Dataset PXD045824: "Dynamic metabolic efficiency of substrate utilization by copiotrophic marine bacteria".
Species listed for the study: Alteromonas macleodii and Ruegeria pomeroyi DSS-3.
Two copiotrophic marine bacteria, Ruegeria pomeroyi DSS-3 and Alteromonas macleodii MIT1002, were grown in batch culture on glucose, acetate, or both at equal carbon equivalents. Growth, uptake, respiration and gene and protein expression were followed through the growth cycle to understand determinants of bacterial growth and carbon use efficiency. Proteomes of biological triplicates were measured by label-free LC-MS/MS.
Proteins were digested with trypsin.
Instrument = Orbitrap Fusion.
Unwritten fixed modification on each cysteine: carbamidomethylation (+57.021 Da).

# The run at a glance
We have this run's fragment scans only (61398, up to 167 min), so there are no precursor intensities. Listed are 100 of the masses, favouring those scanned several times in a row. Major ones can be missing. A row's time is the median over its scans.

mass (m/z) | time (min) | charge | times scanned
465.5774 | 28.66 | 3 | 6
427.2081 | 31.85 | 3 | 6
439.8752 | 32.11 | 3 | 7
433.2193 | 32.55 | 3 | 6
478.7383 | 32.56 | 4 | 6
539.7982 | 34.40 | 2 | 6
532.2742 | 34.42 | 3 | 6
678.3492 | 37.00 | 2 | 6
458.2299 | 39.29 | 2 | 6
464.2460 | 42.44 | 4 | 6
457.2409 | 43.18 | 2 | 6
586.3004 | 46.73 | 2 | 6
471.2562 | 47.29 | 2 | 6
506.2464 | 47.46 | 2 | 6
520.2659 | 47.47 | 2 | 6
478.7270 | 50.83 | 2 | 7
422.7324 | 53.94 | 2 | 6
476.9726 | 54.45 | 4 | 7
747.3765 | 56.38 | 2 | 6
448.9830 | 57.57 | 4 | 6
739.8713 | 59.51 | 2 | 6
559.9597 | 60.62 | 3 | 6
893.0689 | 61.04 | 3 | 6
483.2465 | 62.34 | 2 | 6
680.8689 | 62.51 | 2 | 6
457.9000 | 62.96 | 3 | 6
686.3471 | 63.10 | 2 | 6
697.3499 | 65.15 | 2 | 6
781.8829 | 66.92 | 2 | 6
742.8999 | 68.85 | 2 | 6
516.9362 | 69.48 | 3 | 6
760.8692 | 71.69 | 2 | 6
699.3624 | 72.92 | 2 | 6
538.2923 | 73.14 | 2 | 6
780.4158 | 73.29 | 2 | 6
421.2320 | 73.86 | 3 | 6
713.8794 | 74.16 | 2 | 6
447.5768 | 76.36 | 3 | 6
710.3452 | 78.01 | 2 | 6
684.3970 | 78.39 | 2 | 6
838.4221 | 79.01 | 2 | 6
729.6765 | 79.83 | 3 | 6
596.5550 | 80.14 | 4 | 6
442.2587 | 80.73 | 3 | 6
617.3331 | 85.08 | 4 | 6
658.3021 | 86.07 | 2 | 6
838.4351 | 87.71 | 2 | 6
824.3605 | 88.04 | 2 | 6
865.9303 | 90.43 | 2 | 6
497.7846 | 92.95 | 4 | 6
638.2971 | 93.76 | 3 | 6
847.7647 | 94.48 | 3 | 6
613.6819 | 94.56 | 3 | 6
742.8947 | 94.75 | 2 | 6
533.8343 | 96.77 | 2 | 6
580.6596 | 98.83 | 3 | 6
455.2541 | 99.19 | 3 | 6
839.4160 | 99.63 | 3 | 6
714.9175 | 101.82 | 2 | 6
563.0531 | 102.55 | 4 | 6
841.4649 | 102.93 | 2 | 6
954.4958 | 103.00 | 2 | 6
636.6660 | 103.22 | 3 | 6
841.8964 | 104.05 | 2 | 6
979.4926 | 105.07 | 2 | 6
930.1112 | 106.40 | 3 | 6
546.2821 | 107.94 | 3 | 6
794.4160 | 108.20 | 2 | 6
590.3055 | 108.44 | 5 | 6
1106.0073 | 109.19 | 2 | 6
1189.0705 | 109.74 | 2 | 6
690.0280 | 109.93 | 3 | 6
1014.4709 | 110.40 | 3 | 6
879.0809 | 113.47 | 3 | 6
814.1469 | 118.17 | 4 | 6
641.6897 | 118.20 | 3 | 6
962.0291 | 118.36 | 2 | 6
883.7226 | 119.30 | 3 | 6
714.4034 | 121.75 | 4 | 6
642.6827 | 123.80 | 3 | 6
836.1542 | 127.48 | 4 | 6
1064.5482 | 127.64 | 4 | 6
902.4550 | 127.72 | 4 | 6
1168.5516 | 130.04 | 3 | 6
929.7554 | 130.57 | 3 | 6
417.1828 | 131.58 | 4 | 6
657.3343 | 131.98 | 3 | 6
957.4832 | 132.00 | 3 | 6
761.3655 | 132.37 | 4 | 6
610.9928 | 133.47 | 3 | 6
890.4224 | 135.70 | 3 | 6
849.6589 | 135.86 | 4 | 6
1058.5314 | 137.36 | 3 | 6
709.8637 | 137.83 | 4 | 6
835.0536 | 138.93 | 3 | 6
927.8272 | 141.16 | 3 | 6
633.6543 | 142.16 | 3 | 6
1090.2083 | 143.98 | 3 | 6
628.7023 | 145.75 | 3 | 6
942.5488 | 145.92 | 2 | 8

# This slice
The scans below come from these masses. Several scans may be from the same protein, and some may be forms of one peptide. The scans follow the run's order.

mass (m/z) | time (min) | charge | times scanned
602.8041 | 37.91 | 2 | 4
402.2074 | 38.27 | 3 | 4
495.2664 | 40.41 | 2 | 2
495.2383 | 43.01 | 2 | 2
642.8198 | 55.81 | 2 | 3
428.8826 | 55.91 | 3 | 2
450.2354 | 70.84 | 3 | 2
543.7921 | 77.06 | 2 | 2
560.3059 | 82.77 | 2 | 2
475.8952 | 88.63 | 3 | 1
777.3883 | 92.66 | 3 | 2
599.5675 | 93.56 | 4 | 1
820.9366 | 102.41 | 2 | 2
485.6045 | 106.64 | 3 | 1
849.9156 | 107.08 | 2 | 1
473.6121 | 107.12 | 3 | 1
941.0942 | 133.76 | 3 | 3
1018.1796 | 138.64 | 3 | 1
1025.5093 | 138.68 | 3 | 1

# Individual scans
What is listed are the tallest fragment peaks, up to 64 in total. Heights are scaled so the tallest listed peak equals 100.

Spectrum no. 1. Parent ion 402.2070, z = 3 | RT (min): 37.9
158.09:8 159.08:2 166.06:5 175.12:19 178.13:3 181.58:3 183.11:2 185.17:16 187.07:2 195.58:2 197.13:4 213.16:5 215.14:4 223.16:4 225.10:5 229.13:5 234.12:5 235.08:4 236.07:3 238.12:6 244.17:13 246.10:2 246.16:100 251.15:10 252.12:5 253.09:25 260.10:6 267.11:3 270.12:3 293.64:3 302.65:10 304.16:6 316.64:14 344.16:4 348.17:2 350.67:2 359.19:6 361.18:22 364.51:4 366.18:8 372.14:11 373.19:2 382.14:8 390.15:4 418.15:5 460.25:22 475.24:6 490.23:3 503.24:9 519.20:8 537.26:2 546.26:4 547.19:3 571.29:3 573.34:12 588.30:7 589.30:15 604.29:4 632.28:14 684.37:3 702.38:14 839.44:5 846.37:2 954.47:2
Marked peaks: 246.16 is y2; 253.09 is internal HD; 361.18 is y3; 460.25 is y4; 175.12 is y1; 185.17 is internal IV-CO; 632.28 is b5; 702.38 is y6; 316.64 is b5^2+; 573.34 is y5; 251.15 is b2; 503.24 is b4; 382.14 is internal DHE; 519.20 is internal HDHE; 366.18 is b3; 158.09 is y1-NH3; 475.24 is a4; 225.10 is internal HD-CO; 229.13 is y2-NH3; 839.44 is y7; 213.16 is internal IV; 252.12 is b4^2+; 390.15 is internal HDH; 604.29 is a5; 223.16 is a2; 344.16 is y3-NH3; 364.51 is y9^3+; 546.26 is y9^2+; 267.11 is internal HE; 684.37 is y6-H2O; 537.26 is y9-H2O^2+; 954.47 is y8; 187.07 is internal DA; 373.19 is b6^2+; 159.08 is internal DA-CO; 348.17 is b3-H2O
Sequence: LHDHEIVDAR (0.99)

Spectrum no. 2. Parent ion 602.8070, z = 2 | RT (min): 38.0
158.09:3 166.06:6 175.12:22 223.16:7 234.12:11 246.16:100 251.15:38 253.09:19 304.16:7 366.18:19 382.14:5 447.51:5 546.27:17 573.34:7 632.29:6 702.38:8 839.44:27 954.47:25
Same neutral mass as scan 1, at another charge and at about the same time. The peaks in common include that scan's b5, y1, y2, y5, y6, y7, y8 and y9^2+.
Marked peaks: 246.16 is y2; 251.15 is b2; 839.44 is y7; 954.47 is y8; 175.12 is y1; 253.09 is internal HD; 366.18 is b3; 546.27 is y9^2+; 702.38 is y6; 223.16 is a2; 573.34 is y5; 632.29 is b5; 382.14 is internal DHE; 158.09 is y1-NH3
Sequence: LHDHEIVDAR (0.99)

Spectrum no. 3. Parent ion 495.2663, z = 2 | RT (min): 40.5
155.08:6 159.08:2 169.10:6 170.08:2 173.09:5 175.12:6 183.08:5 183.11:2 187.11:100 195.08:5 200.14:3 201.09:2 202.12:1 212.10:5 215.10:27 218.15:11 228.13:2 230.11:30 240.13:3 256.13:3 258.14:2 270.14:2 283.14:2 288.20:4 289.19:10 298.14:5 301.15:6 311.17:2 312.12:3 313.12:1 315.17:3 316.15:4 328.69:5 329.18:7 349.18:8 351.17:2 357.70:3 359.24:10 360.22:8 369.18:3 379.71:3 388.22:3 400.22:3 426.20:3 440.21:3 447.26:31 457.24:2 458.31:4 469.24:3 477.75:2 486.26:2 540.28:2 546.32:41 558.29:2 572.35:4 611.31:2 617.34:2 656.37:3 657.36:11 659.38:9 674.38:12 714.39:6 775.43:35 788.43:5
Marked peaks: 187.11 is a2; 546.32 is y6; 775.43 is y8; 447.26 is y5; 230.11 is internal TQ; 215.10 is b2; 674.38 is y7; 657.36 is y7-NH3; 218.15 is y2; 289.19 is y3; 360.22 is y4; 329.18 is y7-NH3^2+; 301.15 is internal SAAA; 298.14 is b3-H2O; 328.69 is y7-H2O^2+; 212.10 is internal TQ-H2O; 316.15 is b3; 315.17 is internal QVS; 200.14 is y2-H2O; 379.71 is y8-NH3^2+; 388.22 is y8^2+; 656.37 is y7-H2O; 426.20 is b4-H2O; 240.13 is internal VSA-H2O; 159.08 is internal SA; 228.13 is internal QV; 258.14 is internal VSA; 486.26 is p-H2O^2+; 202.12 is internal TQ-CO
Sequence: DVTQVSAAAK (0.99)

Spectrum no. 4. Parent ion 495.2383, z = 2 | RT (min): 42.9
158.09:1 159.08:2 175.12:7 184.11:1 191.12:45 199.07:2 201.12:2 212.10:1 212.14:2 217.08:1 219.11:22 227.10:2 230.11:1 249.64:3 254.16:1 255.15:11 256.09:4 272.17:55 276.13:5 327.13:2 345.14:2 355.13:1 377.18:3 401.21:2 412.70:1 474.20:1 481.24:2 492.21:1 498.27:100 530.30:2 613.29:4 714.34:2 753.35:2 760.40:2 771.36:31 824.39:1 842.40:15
Marked peaks: 498.27 is y4; 272.17 is y2; 191.12 is a2; 771.36 is y7; 219.11 is b2; 842.40 is y8; 255.15 is y2-NH3; 175.12 is y1; 276.13 is b3; 613.29 is y5; 377.18 is b4; 249.64 is y4^2+; 227.10 is internal PE; 714.34 is y6; 481.24 is y4-NH3; 753.35 is y7-H2O; 345.14 is internal AGTD; 199.07 is internal TD-H2O; 159.08 is internal GT; 401.21 is y3; 824.39 is y8-H2O; 474.20 is b5-H2O; 158.09 is y1-NH3; 254.16 is y2-H2O; 412.70 is y8-H2O^2+; 230.11 is internal AGT; 217.08 is internal TD; 212.10 is internal AGT-H2O; 492.21 is b5
Sequence: FAGTDPEPR (0.99)

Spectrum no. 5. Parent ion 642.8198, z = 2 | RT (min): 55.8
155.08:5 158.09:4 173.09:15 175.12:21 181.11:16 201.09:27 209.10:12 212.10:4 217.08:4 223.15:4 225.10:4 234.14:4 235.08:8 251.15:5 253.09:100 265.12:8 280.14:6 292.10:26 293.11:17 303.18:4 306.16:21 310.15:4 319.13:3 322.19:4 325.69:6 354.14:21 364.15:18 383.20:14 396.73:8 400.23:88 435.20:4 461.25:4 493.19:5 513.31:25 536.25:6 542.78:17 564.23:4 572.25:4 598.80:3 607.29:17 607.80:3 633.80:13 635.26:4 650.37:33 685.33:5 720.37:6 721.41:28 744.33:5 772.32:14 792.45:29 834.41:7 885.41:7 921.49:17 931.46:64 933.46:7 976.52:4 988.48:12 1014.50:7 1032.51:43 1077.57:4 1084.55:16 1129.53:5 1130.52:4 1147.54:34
Marked peaks: 400.23 is y4; 650.37 is y6; 792.45 is y8; 721.41 is y7; 201.09 is b2; 513.31 is y5; 175.12 is y1; 364.15 is b3; 921.49 is y9; 542.78 is y10^2+; 293.11 is internal EY; 181.11 is internal AH-CO; 1084.55 is y10; 173.09 is a2; 772.32 is b7; 383.20 is y4-NH3; 209.10 is internal AH; 396.73 is y8^2+; 265.12 is internal EY-CO; 885.41 is b8; 325.69 is y6^2+; 280.14 is internal AAH; 744.33 is a7; 493.19 is b4; 251.15 is internal HI; 155.08 is internal PG; 635.26 is b6; 223.15 is internal HI-CO; 303.18 is y3; 461.25 is y9^2+; 564.23 is b5; 322.19 is internal AHI; 158.09 is y1-NH3
Sequence: AEYEAAHIPGAR (0.99)
Likely co-fragmented peptide: HDTPNIATEMR, 2+, precursor 642.80. Ions: 253.09 is b2; 306.16 is y2; 354.14 is b3; 536.25 is y4; 607.29 is y5; 720.37 is y6; 834.41 is y7; 931.46 is y8; 1032.51 is y9; 1147.54 is y10

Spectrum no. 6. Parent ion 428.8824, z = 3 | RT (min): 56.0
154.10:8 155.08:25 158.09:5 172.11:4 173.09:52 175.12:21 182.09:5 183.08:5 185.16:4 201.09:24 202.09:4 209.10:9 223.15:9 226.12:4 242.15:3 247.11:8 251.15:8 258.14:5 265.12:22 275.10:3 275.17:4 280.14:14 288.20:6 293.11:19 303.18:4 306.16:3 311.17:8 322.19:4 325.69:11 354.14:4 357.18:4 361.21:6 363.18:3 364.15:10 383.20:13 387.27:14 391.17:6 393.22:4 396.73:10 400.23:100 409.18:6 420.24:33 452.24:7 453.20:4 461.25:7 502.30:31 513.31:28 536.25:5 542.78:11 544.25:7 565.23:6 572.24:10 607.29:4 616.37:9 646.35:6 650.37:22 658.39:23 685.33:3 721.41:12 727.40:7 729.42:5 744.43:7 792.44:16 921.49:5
Same neutral mass as scan 5, in a different charge state and at about the same time. Shared peaks include scan 5's y6, y6^2+, y7, y8, y8^2+, y9, y9^2+ and y10^2+.
Marked peaks: 400.23 is y4; 173.09 is a2; 513.31 is y5; 155.08 is internal PG; 201.09 is b2; 650.37 is y6; 265.12 is internal EY-CO; 175.12 is y1; 293.11 is internal EY; 792.44 is y8; 280.14 is internal AAH; 383.20 is y4-NH3; 721.41 is y7; 325.69 is y6^2+; 542.78 is y10^2+; 364.15 is b3; 396.73 is y8^2+; 209.10 is internal AH; 223.15 is internal HI-CO; 251.15 is internal HI; 452.24 is y9-H2O^2+; 461.25 is y9^2+; 361.21 is y7^2+; 409.18 is internal EAAH; 921.49 is y9; 158.09 is y1-NH3; 183.08 is b2-H2O; 303.18 is y3; 322.19 is internal AHI; 226.12 is internal PGA; 393.22 is internal AAHI; 275.10 is internal EY-H2O
Sequence: AEYEAAHIPGAR (0.99)

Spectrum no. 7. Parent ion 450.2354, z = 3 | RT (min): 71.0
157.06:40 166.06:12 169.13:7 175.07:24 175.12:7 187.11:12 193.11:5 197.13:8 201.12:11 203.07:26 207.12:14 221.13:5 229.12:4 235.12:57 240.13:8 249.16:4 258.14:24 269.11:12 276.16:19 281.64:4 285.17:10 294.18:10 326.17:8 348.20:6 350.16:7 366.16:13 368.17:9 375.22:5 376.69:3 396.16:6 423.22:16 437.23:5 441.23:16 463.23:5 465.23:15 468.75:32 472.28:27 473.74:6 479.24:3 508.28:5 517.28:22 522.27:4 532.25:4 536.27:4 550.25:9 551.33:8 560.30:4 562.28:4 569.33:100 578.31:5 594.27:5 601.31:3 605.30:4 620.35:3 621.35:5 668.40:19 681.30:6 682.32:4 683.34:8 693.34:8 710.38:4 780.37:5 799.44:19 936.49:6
Marked peaks: 569.33 is y5; 235.12 is internal PH; 468.75 is y8^2+; 472.28 is y4; 203.07 is b2; 258.14 is y2-H2O; 175.07 is a2; 517.28 is y9^2+; 276.16 is y2; 799.44 is y7; 668.40 is y6; 423.22 is internal PPVE; 465.23 is internal PHMV; 207.12 is internal PH-CO; 366.16 is internal PHM; 269.11 is internal HM; 201.12 is internal DL-CO; 294.18 is internal VPP; 285.17 is y5^2+; 368.17 is internal HMV; 326.17 is internal DLP; 197.13 is internal VP; 169.13 is internal VP-CO; 348.20 is internal LPH; 681.30 is b6; 936.49 is y8; 375.22 is y3; 780.37 is b7; 508.28 is y9-H2O^2+; 463.23 is internal DLPH; 532.25 is b5-H2O; 229.12 is internal DL; 562.28 is internal PHMVP; 479.24 is internal LPHM
Sequence: SDLPHMVPPVEK (0.99)

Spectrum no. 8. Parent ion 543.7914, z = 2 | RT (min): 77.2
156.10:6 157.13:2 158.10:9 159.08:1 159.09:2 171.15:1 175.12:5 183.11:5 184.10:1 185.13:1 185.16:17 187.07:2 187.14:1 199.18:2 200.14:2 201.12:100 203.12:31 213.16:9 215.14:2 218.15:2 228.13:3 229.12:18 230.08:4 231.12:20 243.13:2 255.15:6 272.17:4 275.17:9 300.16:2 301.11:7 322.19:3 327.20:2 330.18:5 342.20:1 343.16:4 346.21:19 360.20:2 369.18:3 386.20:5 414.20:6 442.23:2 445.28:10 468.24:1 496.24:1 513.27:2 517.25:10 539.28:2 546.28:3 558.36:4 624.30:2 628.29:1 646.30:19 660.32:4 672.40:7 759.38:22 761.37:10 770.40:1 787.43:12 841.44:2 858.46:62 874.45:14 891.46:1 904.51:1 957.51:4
Marked peaks: 201.12 is a2; 346.21 is y4; 229.12 is b2; 185.16 is internal LV-CO; 787.43 is y8; 445.28 is y5; 213.16 is internal LV; 275.17 is y3; 672.40 is y7; 301.11 is internal ADN; 414.20 is internal IADN; 558.36 is y6; 343.16 is internal DNL; 230.08 is internal DN; 228.13 is internal NL; 200.14 is y2-H2O; 218.15 is y2; 157.13 is internal IA-CO; 187.07 is internal AD; 327.20 is internal NLV; 841.44 is y9-NH3; 624.30 is b6-H2O; 442.23 is internal DNLV; 300.16 is b3; 185.13 is internal IA; 770.40 is y8-NH3; 159.08 is internal AD-CO
Sequence: DIADNLVAGAK (0.99)
Likely co-fragmented peptide: MVVIEMNPR, 2+, precursor 544.78. Ions: 175.12 is y1; 231.12 is b2; 272.17 is y2; 330.18 is b3; 517.25 is y4; 646.30 is y5; 759.38 is y6; 957.51 is y8

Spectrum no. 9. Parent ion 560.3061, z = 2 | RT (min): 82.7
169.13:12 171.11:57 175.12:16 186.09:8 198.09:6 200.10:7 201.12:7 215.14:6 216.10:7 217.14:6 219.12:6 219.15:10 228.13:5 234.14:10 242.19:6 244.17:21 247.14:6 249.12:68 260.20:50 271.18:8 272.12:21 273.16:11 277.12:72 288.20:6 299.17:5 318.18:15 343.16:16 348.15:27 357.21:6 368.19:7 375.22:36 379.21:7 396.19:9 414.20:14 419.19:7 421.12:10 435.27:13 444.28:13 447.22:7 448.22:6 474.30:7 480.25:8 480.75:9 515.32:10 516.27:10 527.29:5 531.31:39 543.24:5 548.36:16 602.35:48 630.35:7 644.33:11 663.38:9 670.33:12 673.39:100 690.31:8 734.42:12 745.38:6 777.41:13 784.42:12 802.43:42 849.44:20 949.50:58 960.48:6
Marked peaks: 673.39 is y7; 277.12 is internal FE; 249.12 is internal FE-CO; 949.50 is y9; 171.11 is b2; 260.20 is y2; 602.35 is y6; 802.43 is y8; 531.31 is y5; 375.22 is y3; 348.15 is internal FEA; 272.12 is internal EAA; 343.16 is internal AGVD; 318.18 is b3; 784.42 is y8-H2O; 516.27 is y10-NH3^2+; 219.15 is internal VF-CO; 200.10 is internal AAG; 447.22 is b4; 745.38 is b8; 357.21 is y3-H2O; 247.14 is internal VF; 242.19 is y2-H2O; 228.13 is internal AGV; 299.17 is internal AAGV
Sequence: AVFEAAGVDLK (0.99)
Likely co-fragmented peptide: SGSQAGVSQVFDAPISK, 3+, precursor 559.95. Ions: 234.14 is y2; 444.28 is y4; 515.32 is y5; 630.35 is y6; 777.41 is y7

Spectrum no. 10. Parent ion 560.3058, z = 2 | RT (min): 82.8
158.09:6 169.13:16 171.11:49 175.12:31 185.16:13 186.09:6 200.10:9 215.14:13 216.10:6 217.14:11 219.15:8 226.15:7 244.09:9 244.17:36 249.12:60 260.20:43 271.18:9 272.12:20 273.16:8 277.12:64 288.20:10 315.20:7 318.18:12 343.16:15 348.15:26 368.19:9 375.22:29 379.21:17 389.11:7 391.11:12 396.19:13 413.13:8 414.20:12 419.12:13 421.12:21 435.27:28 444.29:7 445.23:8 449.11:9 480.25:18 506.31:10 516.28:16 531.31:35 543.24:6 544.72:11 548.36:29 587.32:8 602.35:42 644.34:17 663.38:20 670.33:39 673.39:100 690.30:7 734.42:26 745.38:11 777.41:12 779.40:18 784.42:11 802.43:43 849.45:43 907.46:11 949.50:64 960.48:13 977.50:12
Same precursor as scan 9 and at about the same time. The peaks in common include that scan's b8, y2, y3, y5, y6, y7, y8 and y9.
Marked peaks: 673.39 is y7; 949.50 is y9; 171.11 is b2; 802.43 is y8; 260.20 is y2; 602.35 is y6; 531.31 is y5; 375.22 is y3; 348.15 is internal FEA; 272.12 is internal EAA; 516.28 is y10-NH3^2+; 343.16 is internal AGVD; 318.18 is b3; 784.42 is y8-H2O; 745.38 is b8; 200.10 is internal AAG
Sequence: AVFEAAGVDLK (0.99)

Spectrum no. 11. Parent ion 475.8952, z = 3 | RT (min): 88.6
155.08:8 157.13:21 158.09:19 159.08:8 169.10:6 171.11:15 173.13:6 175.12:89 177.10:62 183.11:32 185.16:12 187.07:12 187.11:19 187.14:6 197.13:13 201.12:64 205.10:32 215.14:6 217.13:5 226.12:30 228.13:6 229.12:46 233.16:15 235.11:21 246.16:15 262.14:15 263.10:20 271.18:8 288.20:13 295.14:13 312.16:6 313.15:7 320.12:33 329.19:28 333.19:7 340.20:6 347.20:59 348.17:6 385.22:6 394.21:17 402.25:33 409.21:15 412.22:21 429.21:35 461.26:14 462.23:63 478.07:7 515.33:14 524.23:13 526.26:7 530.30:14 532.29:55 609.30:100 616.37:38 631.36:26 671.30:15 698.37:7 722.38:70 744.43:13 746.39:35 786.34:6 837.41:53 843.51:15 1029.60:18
Marked peaks: -
Sequence: unassigned
Some peaks fit a peptide that may have been co-isolated: LDLFDTAR, 2+, precursor 475.75. Ions: 175.12 is y1; 229.12 is b2; 246.16 is y2; 347.20 is y3; 462.23 is y4; 609.30 is y5; 722.38 is y6; 837.41 is y7

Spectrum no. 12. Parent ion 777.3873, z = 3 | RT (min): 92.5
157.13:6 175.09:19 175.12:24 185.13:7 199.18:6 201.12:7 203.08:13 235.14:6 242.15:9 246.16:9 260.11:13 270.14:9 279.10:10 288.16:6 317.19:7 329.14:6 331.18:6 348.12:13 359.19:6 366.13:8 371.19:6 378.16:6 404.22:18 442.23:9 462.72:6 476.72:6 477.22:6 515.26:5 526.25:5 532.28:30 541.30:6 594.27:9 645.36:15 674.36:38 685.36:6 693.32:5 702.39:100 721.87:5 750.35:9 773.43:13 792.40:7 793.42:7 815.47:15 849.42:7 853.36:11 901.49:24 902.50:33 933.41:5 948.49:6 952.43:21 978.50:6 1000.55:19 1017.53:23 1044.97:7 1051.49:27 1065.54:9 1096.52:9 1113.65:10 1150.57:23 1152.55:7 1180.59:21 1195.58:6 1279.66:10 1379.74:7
Marked peaks: 702.39 is y7; 902.50 is y9; 532.28 is y5; 1051.49 is b11; 175.12 is y1; 1150.57 is b12; 1017.53 is y10; 1180.59 is y11; 952.43 is b10; 175.09 is a2; 404.22 is y4; 645.36 is y6; 815.47 is y8; 203.08 is b2; 260.11 is b3; 348.12 is internal YDS-H2O; 853.36 is b9; 1279.66 is y12; 279.10 is internal YD; 246.16 is y2; 366.13 is internal YDS; 201.12 is internal SL; 317.19 is y3; 685.36 is y7-NH3; 378.16 is internal VYD; 477.22 is b10^2+ iso1; 476.72 is b10^2+; 329.14 is internal GVGD; 515.26 is y5-NH3; 526.25 is b11^2+
Sequence: AMGVGDGHQVVVYDSLGLQSAAR (0.99)
Likely co-fragmented peptide: LAGAELVQVPAAPYR, 2+, precursor 777.93. Ions: 185.13 is b2; 242.15 is b3; 442.23 is b5; 674.36 is y6; 773.43 is y7; 901.49 is y8; 1000.55 is y9

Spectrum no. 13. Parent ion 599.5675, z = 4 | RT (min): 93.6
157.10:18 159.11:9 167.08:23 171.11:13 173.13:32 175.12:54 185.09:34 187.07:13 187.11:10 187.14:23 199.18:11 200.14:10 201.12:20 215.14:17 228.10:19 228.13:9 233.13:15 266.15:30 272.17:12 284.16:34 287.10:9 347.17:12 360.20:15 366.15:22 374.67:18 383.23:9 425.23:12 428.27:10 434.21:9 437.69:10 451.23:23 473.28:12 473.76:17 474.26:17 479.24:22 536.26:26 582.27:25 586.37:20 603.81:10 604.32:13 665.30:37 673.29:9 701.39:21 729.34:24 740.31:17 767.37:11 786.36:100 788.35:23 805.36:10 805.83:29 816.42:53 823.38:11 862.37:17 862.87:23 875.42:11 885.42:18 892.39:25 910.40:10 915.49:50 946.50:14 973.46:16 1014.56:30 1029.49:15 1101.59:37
Marked peaks: -
Sequence: no peptide assigned
Some peaks fit a peptide that may have been co-isolated: HGGNLGETGSVGFMFER, 3+, precursor 598.94. Ions: 175.12 is y1; 366.15 is b4; 451.23 is y3; 479.24 is b5; 536.26 is b6; 582.27 is y4; 665.30 is b7; 729.34 is y5; 786.36 is y6; 885.42 is y7; 910.40 is b10; 1029.49 is y9

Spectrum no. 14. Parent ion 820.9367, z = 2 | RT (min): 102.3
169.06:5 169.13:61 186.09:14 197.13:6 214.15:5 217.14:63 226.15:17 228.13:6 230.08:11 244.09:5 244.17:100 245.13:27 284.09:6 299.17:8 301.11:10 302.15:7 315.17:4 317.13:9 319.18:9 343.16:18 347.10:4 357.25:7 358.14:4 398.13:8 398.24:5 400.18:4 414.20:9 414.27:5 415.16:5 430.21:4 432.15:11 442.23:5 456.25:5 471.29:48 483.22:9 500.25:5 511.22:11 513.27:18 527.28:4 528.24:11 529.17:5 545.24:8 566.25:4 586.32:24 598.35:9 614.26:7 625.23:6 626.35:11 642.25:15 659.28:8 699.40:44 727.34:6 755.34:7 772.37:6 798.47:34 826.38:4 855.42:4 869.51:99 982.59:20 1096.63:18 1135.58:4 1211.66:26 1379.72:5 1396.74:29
Marked peaks: 244.17 is y2; 869.51 is y9; 217.14 is a2; 471.29 is y5; 699.40 is y7; 798.47 is y8; 1396.74 is y14; 245.13 is b2; 1211.66 is y12; 586.32 is y6; 982.59 is y10; 1096.63 is y11; 343.16 is internal DNI; 226.15 is y2-H2O; 642.25 is b6-NH3; 186.09 is internal GQ; 432.15 is internal MGQD; 230.08 is internal DN; 301.11 is internal GQD; 414.20 is internal DNIA; 317.13 is internal MGQ; 659.28 is b6; 545.24 is b5; 299.17 is internal NIA; 302.15 is b3; 357.25 is y3; 755.34 is b7-NH3; 228.13 is internal NI; 772.37 is b7; 398.24 is internal NIAV; 244.09 is internal QD; 414.27 is y4; 358.14 is internal QDN; 430.21 is b4; 826.38 is b8-NH3
Sequence: LMGQDNIAVLDGGLPK (0.99)

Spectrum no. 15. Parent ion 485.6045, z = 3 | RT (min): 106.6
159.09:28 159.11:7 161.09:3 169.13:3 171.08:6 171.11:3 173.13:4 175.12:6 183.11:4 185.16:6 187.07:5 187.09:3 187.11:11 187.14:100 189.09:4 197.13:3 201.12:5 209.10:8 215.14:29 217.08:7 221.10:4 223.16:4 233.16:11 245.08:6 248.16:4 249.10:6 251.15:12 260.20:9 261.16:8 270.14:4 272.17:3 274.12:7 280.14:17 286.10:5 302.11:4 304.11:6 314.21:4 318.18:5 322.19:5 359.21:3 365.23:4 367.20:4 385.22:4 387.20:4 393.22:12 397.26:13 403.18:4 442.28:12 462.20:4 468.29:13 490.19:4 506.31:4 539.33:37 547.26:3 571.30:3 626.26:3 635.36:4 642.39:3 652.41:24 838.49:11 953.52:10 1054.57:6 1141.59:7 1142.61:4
Marked peaks: 187.14 is a2; 539.33 is y5; 215.14 is b2; 159.09 is Imm-W; 652.41 is y6; 280.14 is internal AAH; 397.26 is y3; 468.29 is y4; 251.15 is internal HL; 393.22 is internal LAAH; 838.49 is y7; 187.11 is internal VS; 953.52 is y8; 260.20 is y2; 209.10 is internal AH; 217.08 is internal TD; 159.11 is internal VS-CO; 274.12 is internal DW-CO; 1141.59 is y10; 304.11 is internal STD; 171.08 is internal ST-H2O; 1054.57 is y9; 322.19 is internal AHL; 286.10 is internal STD-H2O; 302.11 is internal DW; 223.16 is internal HL-CO; 189.09 is internal ST; 490.19 is internal STDW; 314.21 is b3; 571.30 is y10^2+; 161.09 is internal ST-CO; 197.13 is b2-H2O
Sequence: TLVSTDWLAAHLK (0.99)

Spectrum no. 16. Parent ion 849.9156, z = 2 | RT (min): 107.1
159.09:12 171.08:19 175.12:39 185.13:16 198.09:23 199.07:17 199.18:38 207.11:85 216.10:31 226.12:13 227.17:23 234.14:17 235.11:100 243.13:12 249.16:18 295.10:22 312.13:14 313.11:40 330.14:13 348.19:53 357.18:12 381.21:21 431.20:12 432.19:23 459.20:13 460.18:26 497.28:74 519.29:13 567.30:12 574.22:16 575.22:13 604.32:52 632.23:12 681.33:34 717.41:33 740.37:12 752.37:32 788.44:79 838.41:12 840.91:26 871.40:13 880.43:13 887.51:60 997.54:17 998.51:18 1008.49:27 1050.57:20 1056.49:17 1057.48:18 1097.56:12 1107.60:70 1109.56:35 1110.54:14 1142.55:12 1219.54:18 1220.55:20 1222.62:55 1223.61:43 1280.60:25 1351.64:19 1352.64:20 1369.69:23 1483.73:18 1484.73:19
Marked peaks: 788.44 is y7; 1107.60 is y10; 887.51 is y8; 1222.62 is y11; 604.32 is y5; 313.11 is b3-NH3; 175.12 is y1; 717.41 is y6; 216.10 is b2; 460.18 is b4-NH3; 840.91 is p-H2O^2+; 198.09 is b2-H2O; 1369.69 is y12; 1050.57 is y9; 1484.73 is y13 iso1; 1483.73 is y13; 199.07 is b2-NH3; 574.22 is b5-H2O; 185.13 is internal AL; 312.13 is b3-H2O; 330.14 is b3; 459.20 is b4-H2O; 632.23 is b6-NH3
Sequence: QSNFDGYVALGCVIR (0.99)
Likely co-fragmented peptide: LENLEESQVALVYGQMNEPPGAR, 3+, precursor 848.75. Ions: 243.13 is b2; 357.18 is b3; 497.28 is y5; 740.37 is y7; 871.40 is y8; 1056.49 is y10

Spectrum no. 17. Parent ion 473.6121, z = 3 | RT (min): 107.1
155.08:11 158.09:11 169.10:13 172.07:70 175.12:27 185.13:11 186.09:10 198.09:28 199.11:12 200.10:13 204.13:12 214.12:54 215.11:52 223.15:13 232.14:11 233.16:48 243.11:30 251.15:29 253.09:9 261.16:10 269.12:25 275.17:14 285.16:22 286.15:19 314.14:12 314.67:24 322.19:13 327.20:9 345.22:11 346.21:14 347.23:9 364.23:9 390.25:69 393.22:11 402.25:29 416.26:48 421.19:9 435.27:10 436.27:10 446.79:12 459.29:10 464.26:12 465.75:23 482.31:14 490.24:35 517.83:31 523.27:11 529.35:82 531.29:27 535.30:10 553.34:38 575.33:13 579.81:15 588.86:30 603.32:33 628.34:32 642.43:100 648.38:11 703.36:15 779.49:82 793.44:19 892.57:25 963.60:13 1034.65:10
Marked peaks: 642.43 is y6; 529.35 is y5; 779.49 is y7; 172.07 is b3; 390.25 is y7^2+; 214.12 is internal AAA; 215.11 is y2-NH3; 416.26 is y4; 553.34 is y11^2+; 517.83 is y10^2+; 588.86 is y12^2+; 243.11 is b4; 251.15 is internal LH; 175.12 is y1; 892.57 is y8; 285.16 is internal AAAA; 286.15 is a5; 482.31 is y9^2+; 223.15 is internal LH-CO; 200.10 is internal GAA; 963.60 is y9; 322.19 is internal ALH; 446.79 is y8^2+; 314.14 is b5; 345.22 is y3; 232.14 is y2; 158.09 is y1-NH3; 393.22 is internal AALH; 185.13 is internal AL; 186.09 is internal GGA; 1034.65 is y10; 435.27 is internal ALHL; 327.20 is internal AAAL; 364.23 is internal LHL
Sequence: GGGAAAAALHLIALGR (0.99)
Likely co-fragmented peptide: RFGELLDELAAGK, 3+, precursor 473.59. Ions: 204.13 is y2; 275.17 is y3; 346.21 is y4; 459.29 is y5; 490.24 is b4; 603.32 is b5; 703.36 is y7

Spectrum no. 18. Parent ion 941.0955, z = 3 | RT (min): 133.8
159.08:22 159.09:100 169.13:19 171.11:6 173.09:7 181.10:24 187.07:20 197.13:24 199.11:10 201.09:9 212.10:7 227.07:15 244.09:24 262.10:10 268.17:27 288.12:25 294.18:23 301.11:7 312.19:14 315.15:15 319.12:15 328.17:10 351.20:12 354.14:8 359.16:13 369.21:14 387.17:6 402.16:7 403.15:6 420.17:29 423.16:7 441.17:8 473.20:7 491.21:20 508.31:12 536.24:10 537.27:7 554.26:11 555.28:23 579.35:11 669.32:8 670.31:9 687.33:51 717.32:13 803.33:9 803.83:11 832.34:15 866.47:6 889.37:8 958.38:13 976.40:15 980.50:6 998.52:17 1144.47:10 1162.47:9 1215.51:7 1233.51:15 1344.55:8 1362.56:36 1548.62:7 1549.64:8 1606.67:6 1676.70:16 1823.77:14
Marked peaks: 159.09 is Imm-W; 687.33 is y7; 1362.56 is b12; 420.17 is y4; 268.17 is internal PVA; 288.12 is internal TGE; 244.09 is y2-H2O; 197.13 is internal PV; 181.10 is internal PT-H2O; 555.28 is internal PVATGE; 294.18 is internal PTL-H2O; 159.08 is internal TG; 491.21 is y5; 187.07 is internal GE; 169.13 is internal PV-CO; 998.52 is y10; 1676.70 is b15; 319.12 is y3; 976.40 is b9; 315.15 is internal WGA; 1233.51 is b11; 832.34 is b7; 369.21 is internal PVAT; 1823.77 is b16; 312.19 is internal PTL; 359.16 is internal ATGE; 717.32 is b6; 958.38 is b9-H2O; 508.31 is internal PTLPV; 554.26 is b5; 803.83 is b14^2+ iso1; 579.35 is internal PTLPVA; 1144.47 is b10-H2O; 536.24 is b5-H2O; 199.11 is internal PT; 262.10 is y2; 1162.47 is b10; 803.33 is b14^2+; 670.31 is y7-NH3; 201.09 is internal AE; 669.32 is y7-H2O; 354.14 is b3; 441.17 is b4; 889.37 is b8; 1344.55 is b12-H2O; 423.16 is b4-H2O; 173.09 is internal AT; 473.20 is y5-H2O; 1548.62 is b13; 301.11 is y3-H2O; 1215.51 is b11-H2O; 402.16 is y4-H2O; 387.17 is internal WAE; 980.50 is y10-H2O; 403.15 is y4-NH3; 171.11 is internal VA
Sequence: TDHSLYDGSWAEWGAFPTLPVATGEN (0.99)

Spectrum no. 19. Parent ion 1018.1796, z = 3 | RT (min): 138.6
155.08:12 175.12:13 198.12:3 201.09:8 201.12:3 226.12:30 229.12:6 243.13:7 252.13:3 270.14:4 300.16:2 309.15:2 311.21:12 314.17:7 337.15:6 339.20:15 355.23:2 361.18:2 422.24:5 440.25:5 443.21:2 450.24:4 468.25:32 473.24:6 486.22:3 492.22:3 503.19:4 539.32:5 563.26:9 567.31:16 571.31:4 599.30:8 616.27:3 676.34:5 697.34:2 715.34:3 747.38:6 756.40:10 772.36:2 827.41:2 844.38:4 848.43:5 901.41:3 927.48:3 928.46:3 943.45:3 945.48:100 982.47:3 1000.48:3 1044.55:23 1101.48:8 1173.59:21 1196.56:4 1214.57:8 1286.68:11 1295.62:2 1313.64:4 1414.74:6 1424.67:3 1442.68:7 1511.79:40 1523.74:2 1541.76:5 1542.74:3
Marked peaks: 945.48 is y9; 1511.79 is y15; 468.25 is internal PGALE; 226.12 is internal PGA; 1044.55 is y10; 1173.59 is y11; 567.31 is internal PGALEV; 339.20 is internal PGAL; 175.12 is y1; 155.08 is internal PG; 1286.68 is y12; 756.40 is y15^2+; 563.26 is y5; 201.09 is b2; 599.30 is b6; 1214.57 is b12; 1101.48 is b11; 1442.68 is b14; 314.17 is b3; 243.13 is internal EI; 1414.74 is y14; 473.24 is y9^2+; 747.38 is y7; 229.12 is internal DL; 1541.76 is b15; 676.34 is y6; 848.43 is y8; 1313.64 is b13; 1196.56 is b12-H2O; 270.14 is internal PTA; 927.48 is y9-H2O; 1424.67 is b14-H2O; 252.13 is internal PTA-H2O; 201.12 is internal DL-CO; 928.46 is y9-NH3; 492.22 is y4; 361.18 is y3; 1295.62 is b13-H2O; 300.16 is internal IEG; 443.21 is b4; 1523.74 is b15-H2O
Sequence: AEIEGVGGSWDLVEVPGALEVPTAIAMADR (0.99)

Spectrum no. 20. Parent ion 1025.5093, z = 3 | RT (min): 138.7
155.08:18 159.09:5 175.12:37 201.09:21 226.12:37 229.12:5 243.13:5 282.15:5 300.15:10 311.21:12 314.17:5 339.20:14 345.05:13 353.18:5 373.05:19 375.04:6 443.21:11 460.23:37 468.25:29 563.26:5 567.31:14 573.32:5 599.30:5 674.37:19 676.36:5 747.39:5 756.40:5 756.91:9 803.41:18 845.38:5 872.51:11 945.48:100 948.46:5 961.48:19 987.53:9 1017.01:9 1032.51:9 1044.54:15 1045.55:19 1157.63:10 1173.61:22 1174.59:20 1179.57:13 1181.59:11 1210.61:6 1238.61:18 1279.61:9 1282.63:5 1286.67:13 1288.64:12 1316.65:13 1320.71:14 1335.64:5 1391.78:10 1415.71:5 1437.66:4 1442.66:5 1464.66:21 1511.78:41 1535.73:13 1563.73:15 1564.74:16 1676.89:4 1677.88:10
Against scan 19, the neutral mass is about 21.99 Da heavier. Shared peaks include that scan's y6, y7, y9, y10, y11, y12, y15 and y15^2+. Shifted by that mass: that scan's b14 to 1464.66, b15 to 1563.73.
Marked peaks: 945.48 is y9; 1511.78 is y15; 226.12 is internal PGA; 175.12 is y1; 468.25 is internal PGALE; 1173.61 is y11; 1464.66 is b14; 201.09 is b2; 1045.55 is y10 iso1; 1238.61 is y24^2+; 155.08 is internal PG; 1564.74 is b15 iso1; 1044.54 is y10; 1563.73 is b15; 339.20 is internal PGAL; 567.31 is internal PGALEV; 1535.73 is a15; 1286.67 is y12; 1316.65 is y26^2+; 1181.59 is y22^2+; 443.21 is b4; 300.15 is internal IEG; 1279.61 is y25-NH3^2+; 987.53 is y19^2+; 756.40 is y15^2+; 243.13 is internal EI; 314.17 is b3; 229.12 is internal DL; 159.09 is Imm-W; 747.39 is y7; 599.30 is b6; 282.15 is internal IEG-H2O; 563.26 is y5; 676.36 is y6
Sequence: AEIEGVGGSWDLVEVPGALEVPTAIAMADR plus a sodium ion in place of a proton (+21.982 Da), site not determined (0.90)

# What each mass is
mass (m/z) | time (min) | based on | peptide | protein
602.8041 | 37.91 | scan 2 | LHDHEIVDAR | 3-mercaptopyruvate sulfurtransferase (Q5LM45)
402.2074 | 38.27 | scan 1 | LHDHEIVDAR | 3-mercaptopyruvate sulfurtransferase (Q5LM45)
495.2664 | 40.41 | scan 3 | DVTQVSAAAK | 3-mercaptopyruvate sulfurtransferase (Q5LM45)
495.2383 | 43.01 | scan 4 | FAGTDPEPR | 3-mercaptopyruvate sulfurtransferase (Q5LM45)
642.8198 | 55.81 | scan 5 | AEYEAAHIPGAR | 3-mercaptopyruvate sulfurtransferase (Q5LM45)
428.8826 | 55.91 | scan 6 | AEYEAAHIPGAR | 3-mercaptopyruvate sulfurtransferase (Q5LM45)
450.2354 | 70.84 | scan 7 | SDLPHMVPPVEK | 3-mercaptopyruvate sulfurtransferase (Q5LM45)
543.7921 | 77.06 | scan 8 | DIADNLVAGAK | ribH-2
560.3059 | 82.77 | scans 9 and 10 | AVFEAAGVDLK | 3-mercaptopyruvate sulfurtransferase (Q5LM45)
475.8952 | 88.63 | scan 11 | unknown | -
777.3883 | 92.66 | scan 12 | AMGVGDGHQVVVYDSLGLQSAAR | 3-mercaptopyruvate sulfurtransferase (Q5LM45)
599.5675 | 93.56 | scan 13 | unknown | -
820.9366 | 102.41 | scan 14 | LMGQDNIAVLDGGLPK | 3-mercaptopyruvate sulfurtransferase (Q5LM45)
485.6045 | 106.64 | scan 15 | TLVSTDWLAAHLK | 3-mercaptopyruvate sulfurtransferase (Q5LM45)
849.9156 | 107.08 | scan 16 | QSNFDGYVALGCVIR | ribH-2
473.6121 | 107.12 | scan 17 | GGGAAAAALHLIALGR | ribH-2
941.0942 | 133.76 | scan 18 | TDHSLYDGSWAEWGAFPTLPVATGEN | 3-mercaptopyruvate sulfurtransferase (Q5LM45)
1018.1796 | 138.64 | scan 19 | AEIEGVGGSWDLVEVPGALEVPTAIAMADR | ribH-2
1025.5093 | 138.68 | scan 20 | AEIEGVGGSWDLVEVPGALEVPTAIAMADR, carrying a sodium ion in place of a proton (+21.982 Da) at an undetermined site | ribH-2

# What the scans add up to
- Scans 1, 2, 3, 4, 5, 6, 7, 9, 10, 12, 14, 15 and 18: 10 peptides of 3-mercaptopyruvate sulfurtransferase (SPO3719, Q5LM45). These scans cover residues 7-19, 41-52, 64-75, 82-104, 111-126, 157-176, 181-189, 223-233 and 259-284 of its 284 residues.
- Scans 8, 16, 17, 19 and 20: 4 peptides of 6,7-dimethyl-8-ribityllumazine synthase (ribH-2, Q5LSK5). These scans cover residues 31-86 and 138-153 of its 183 residues.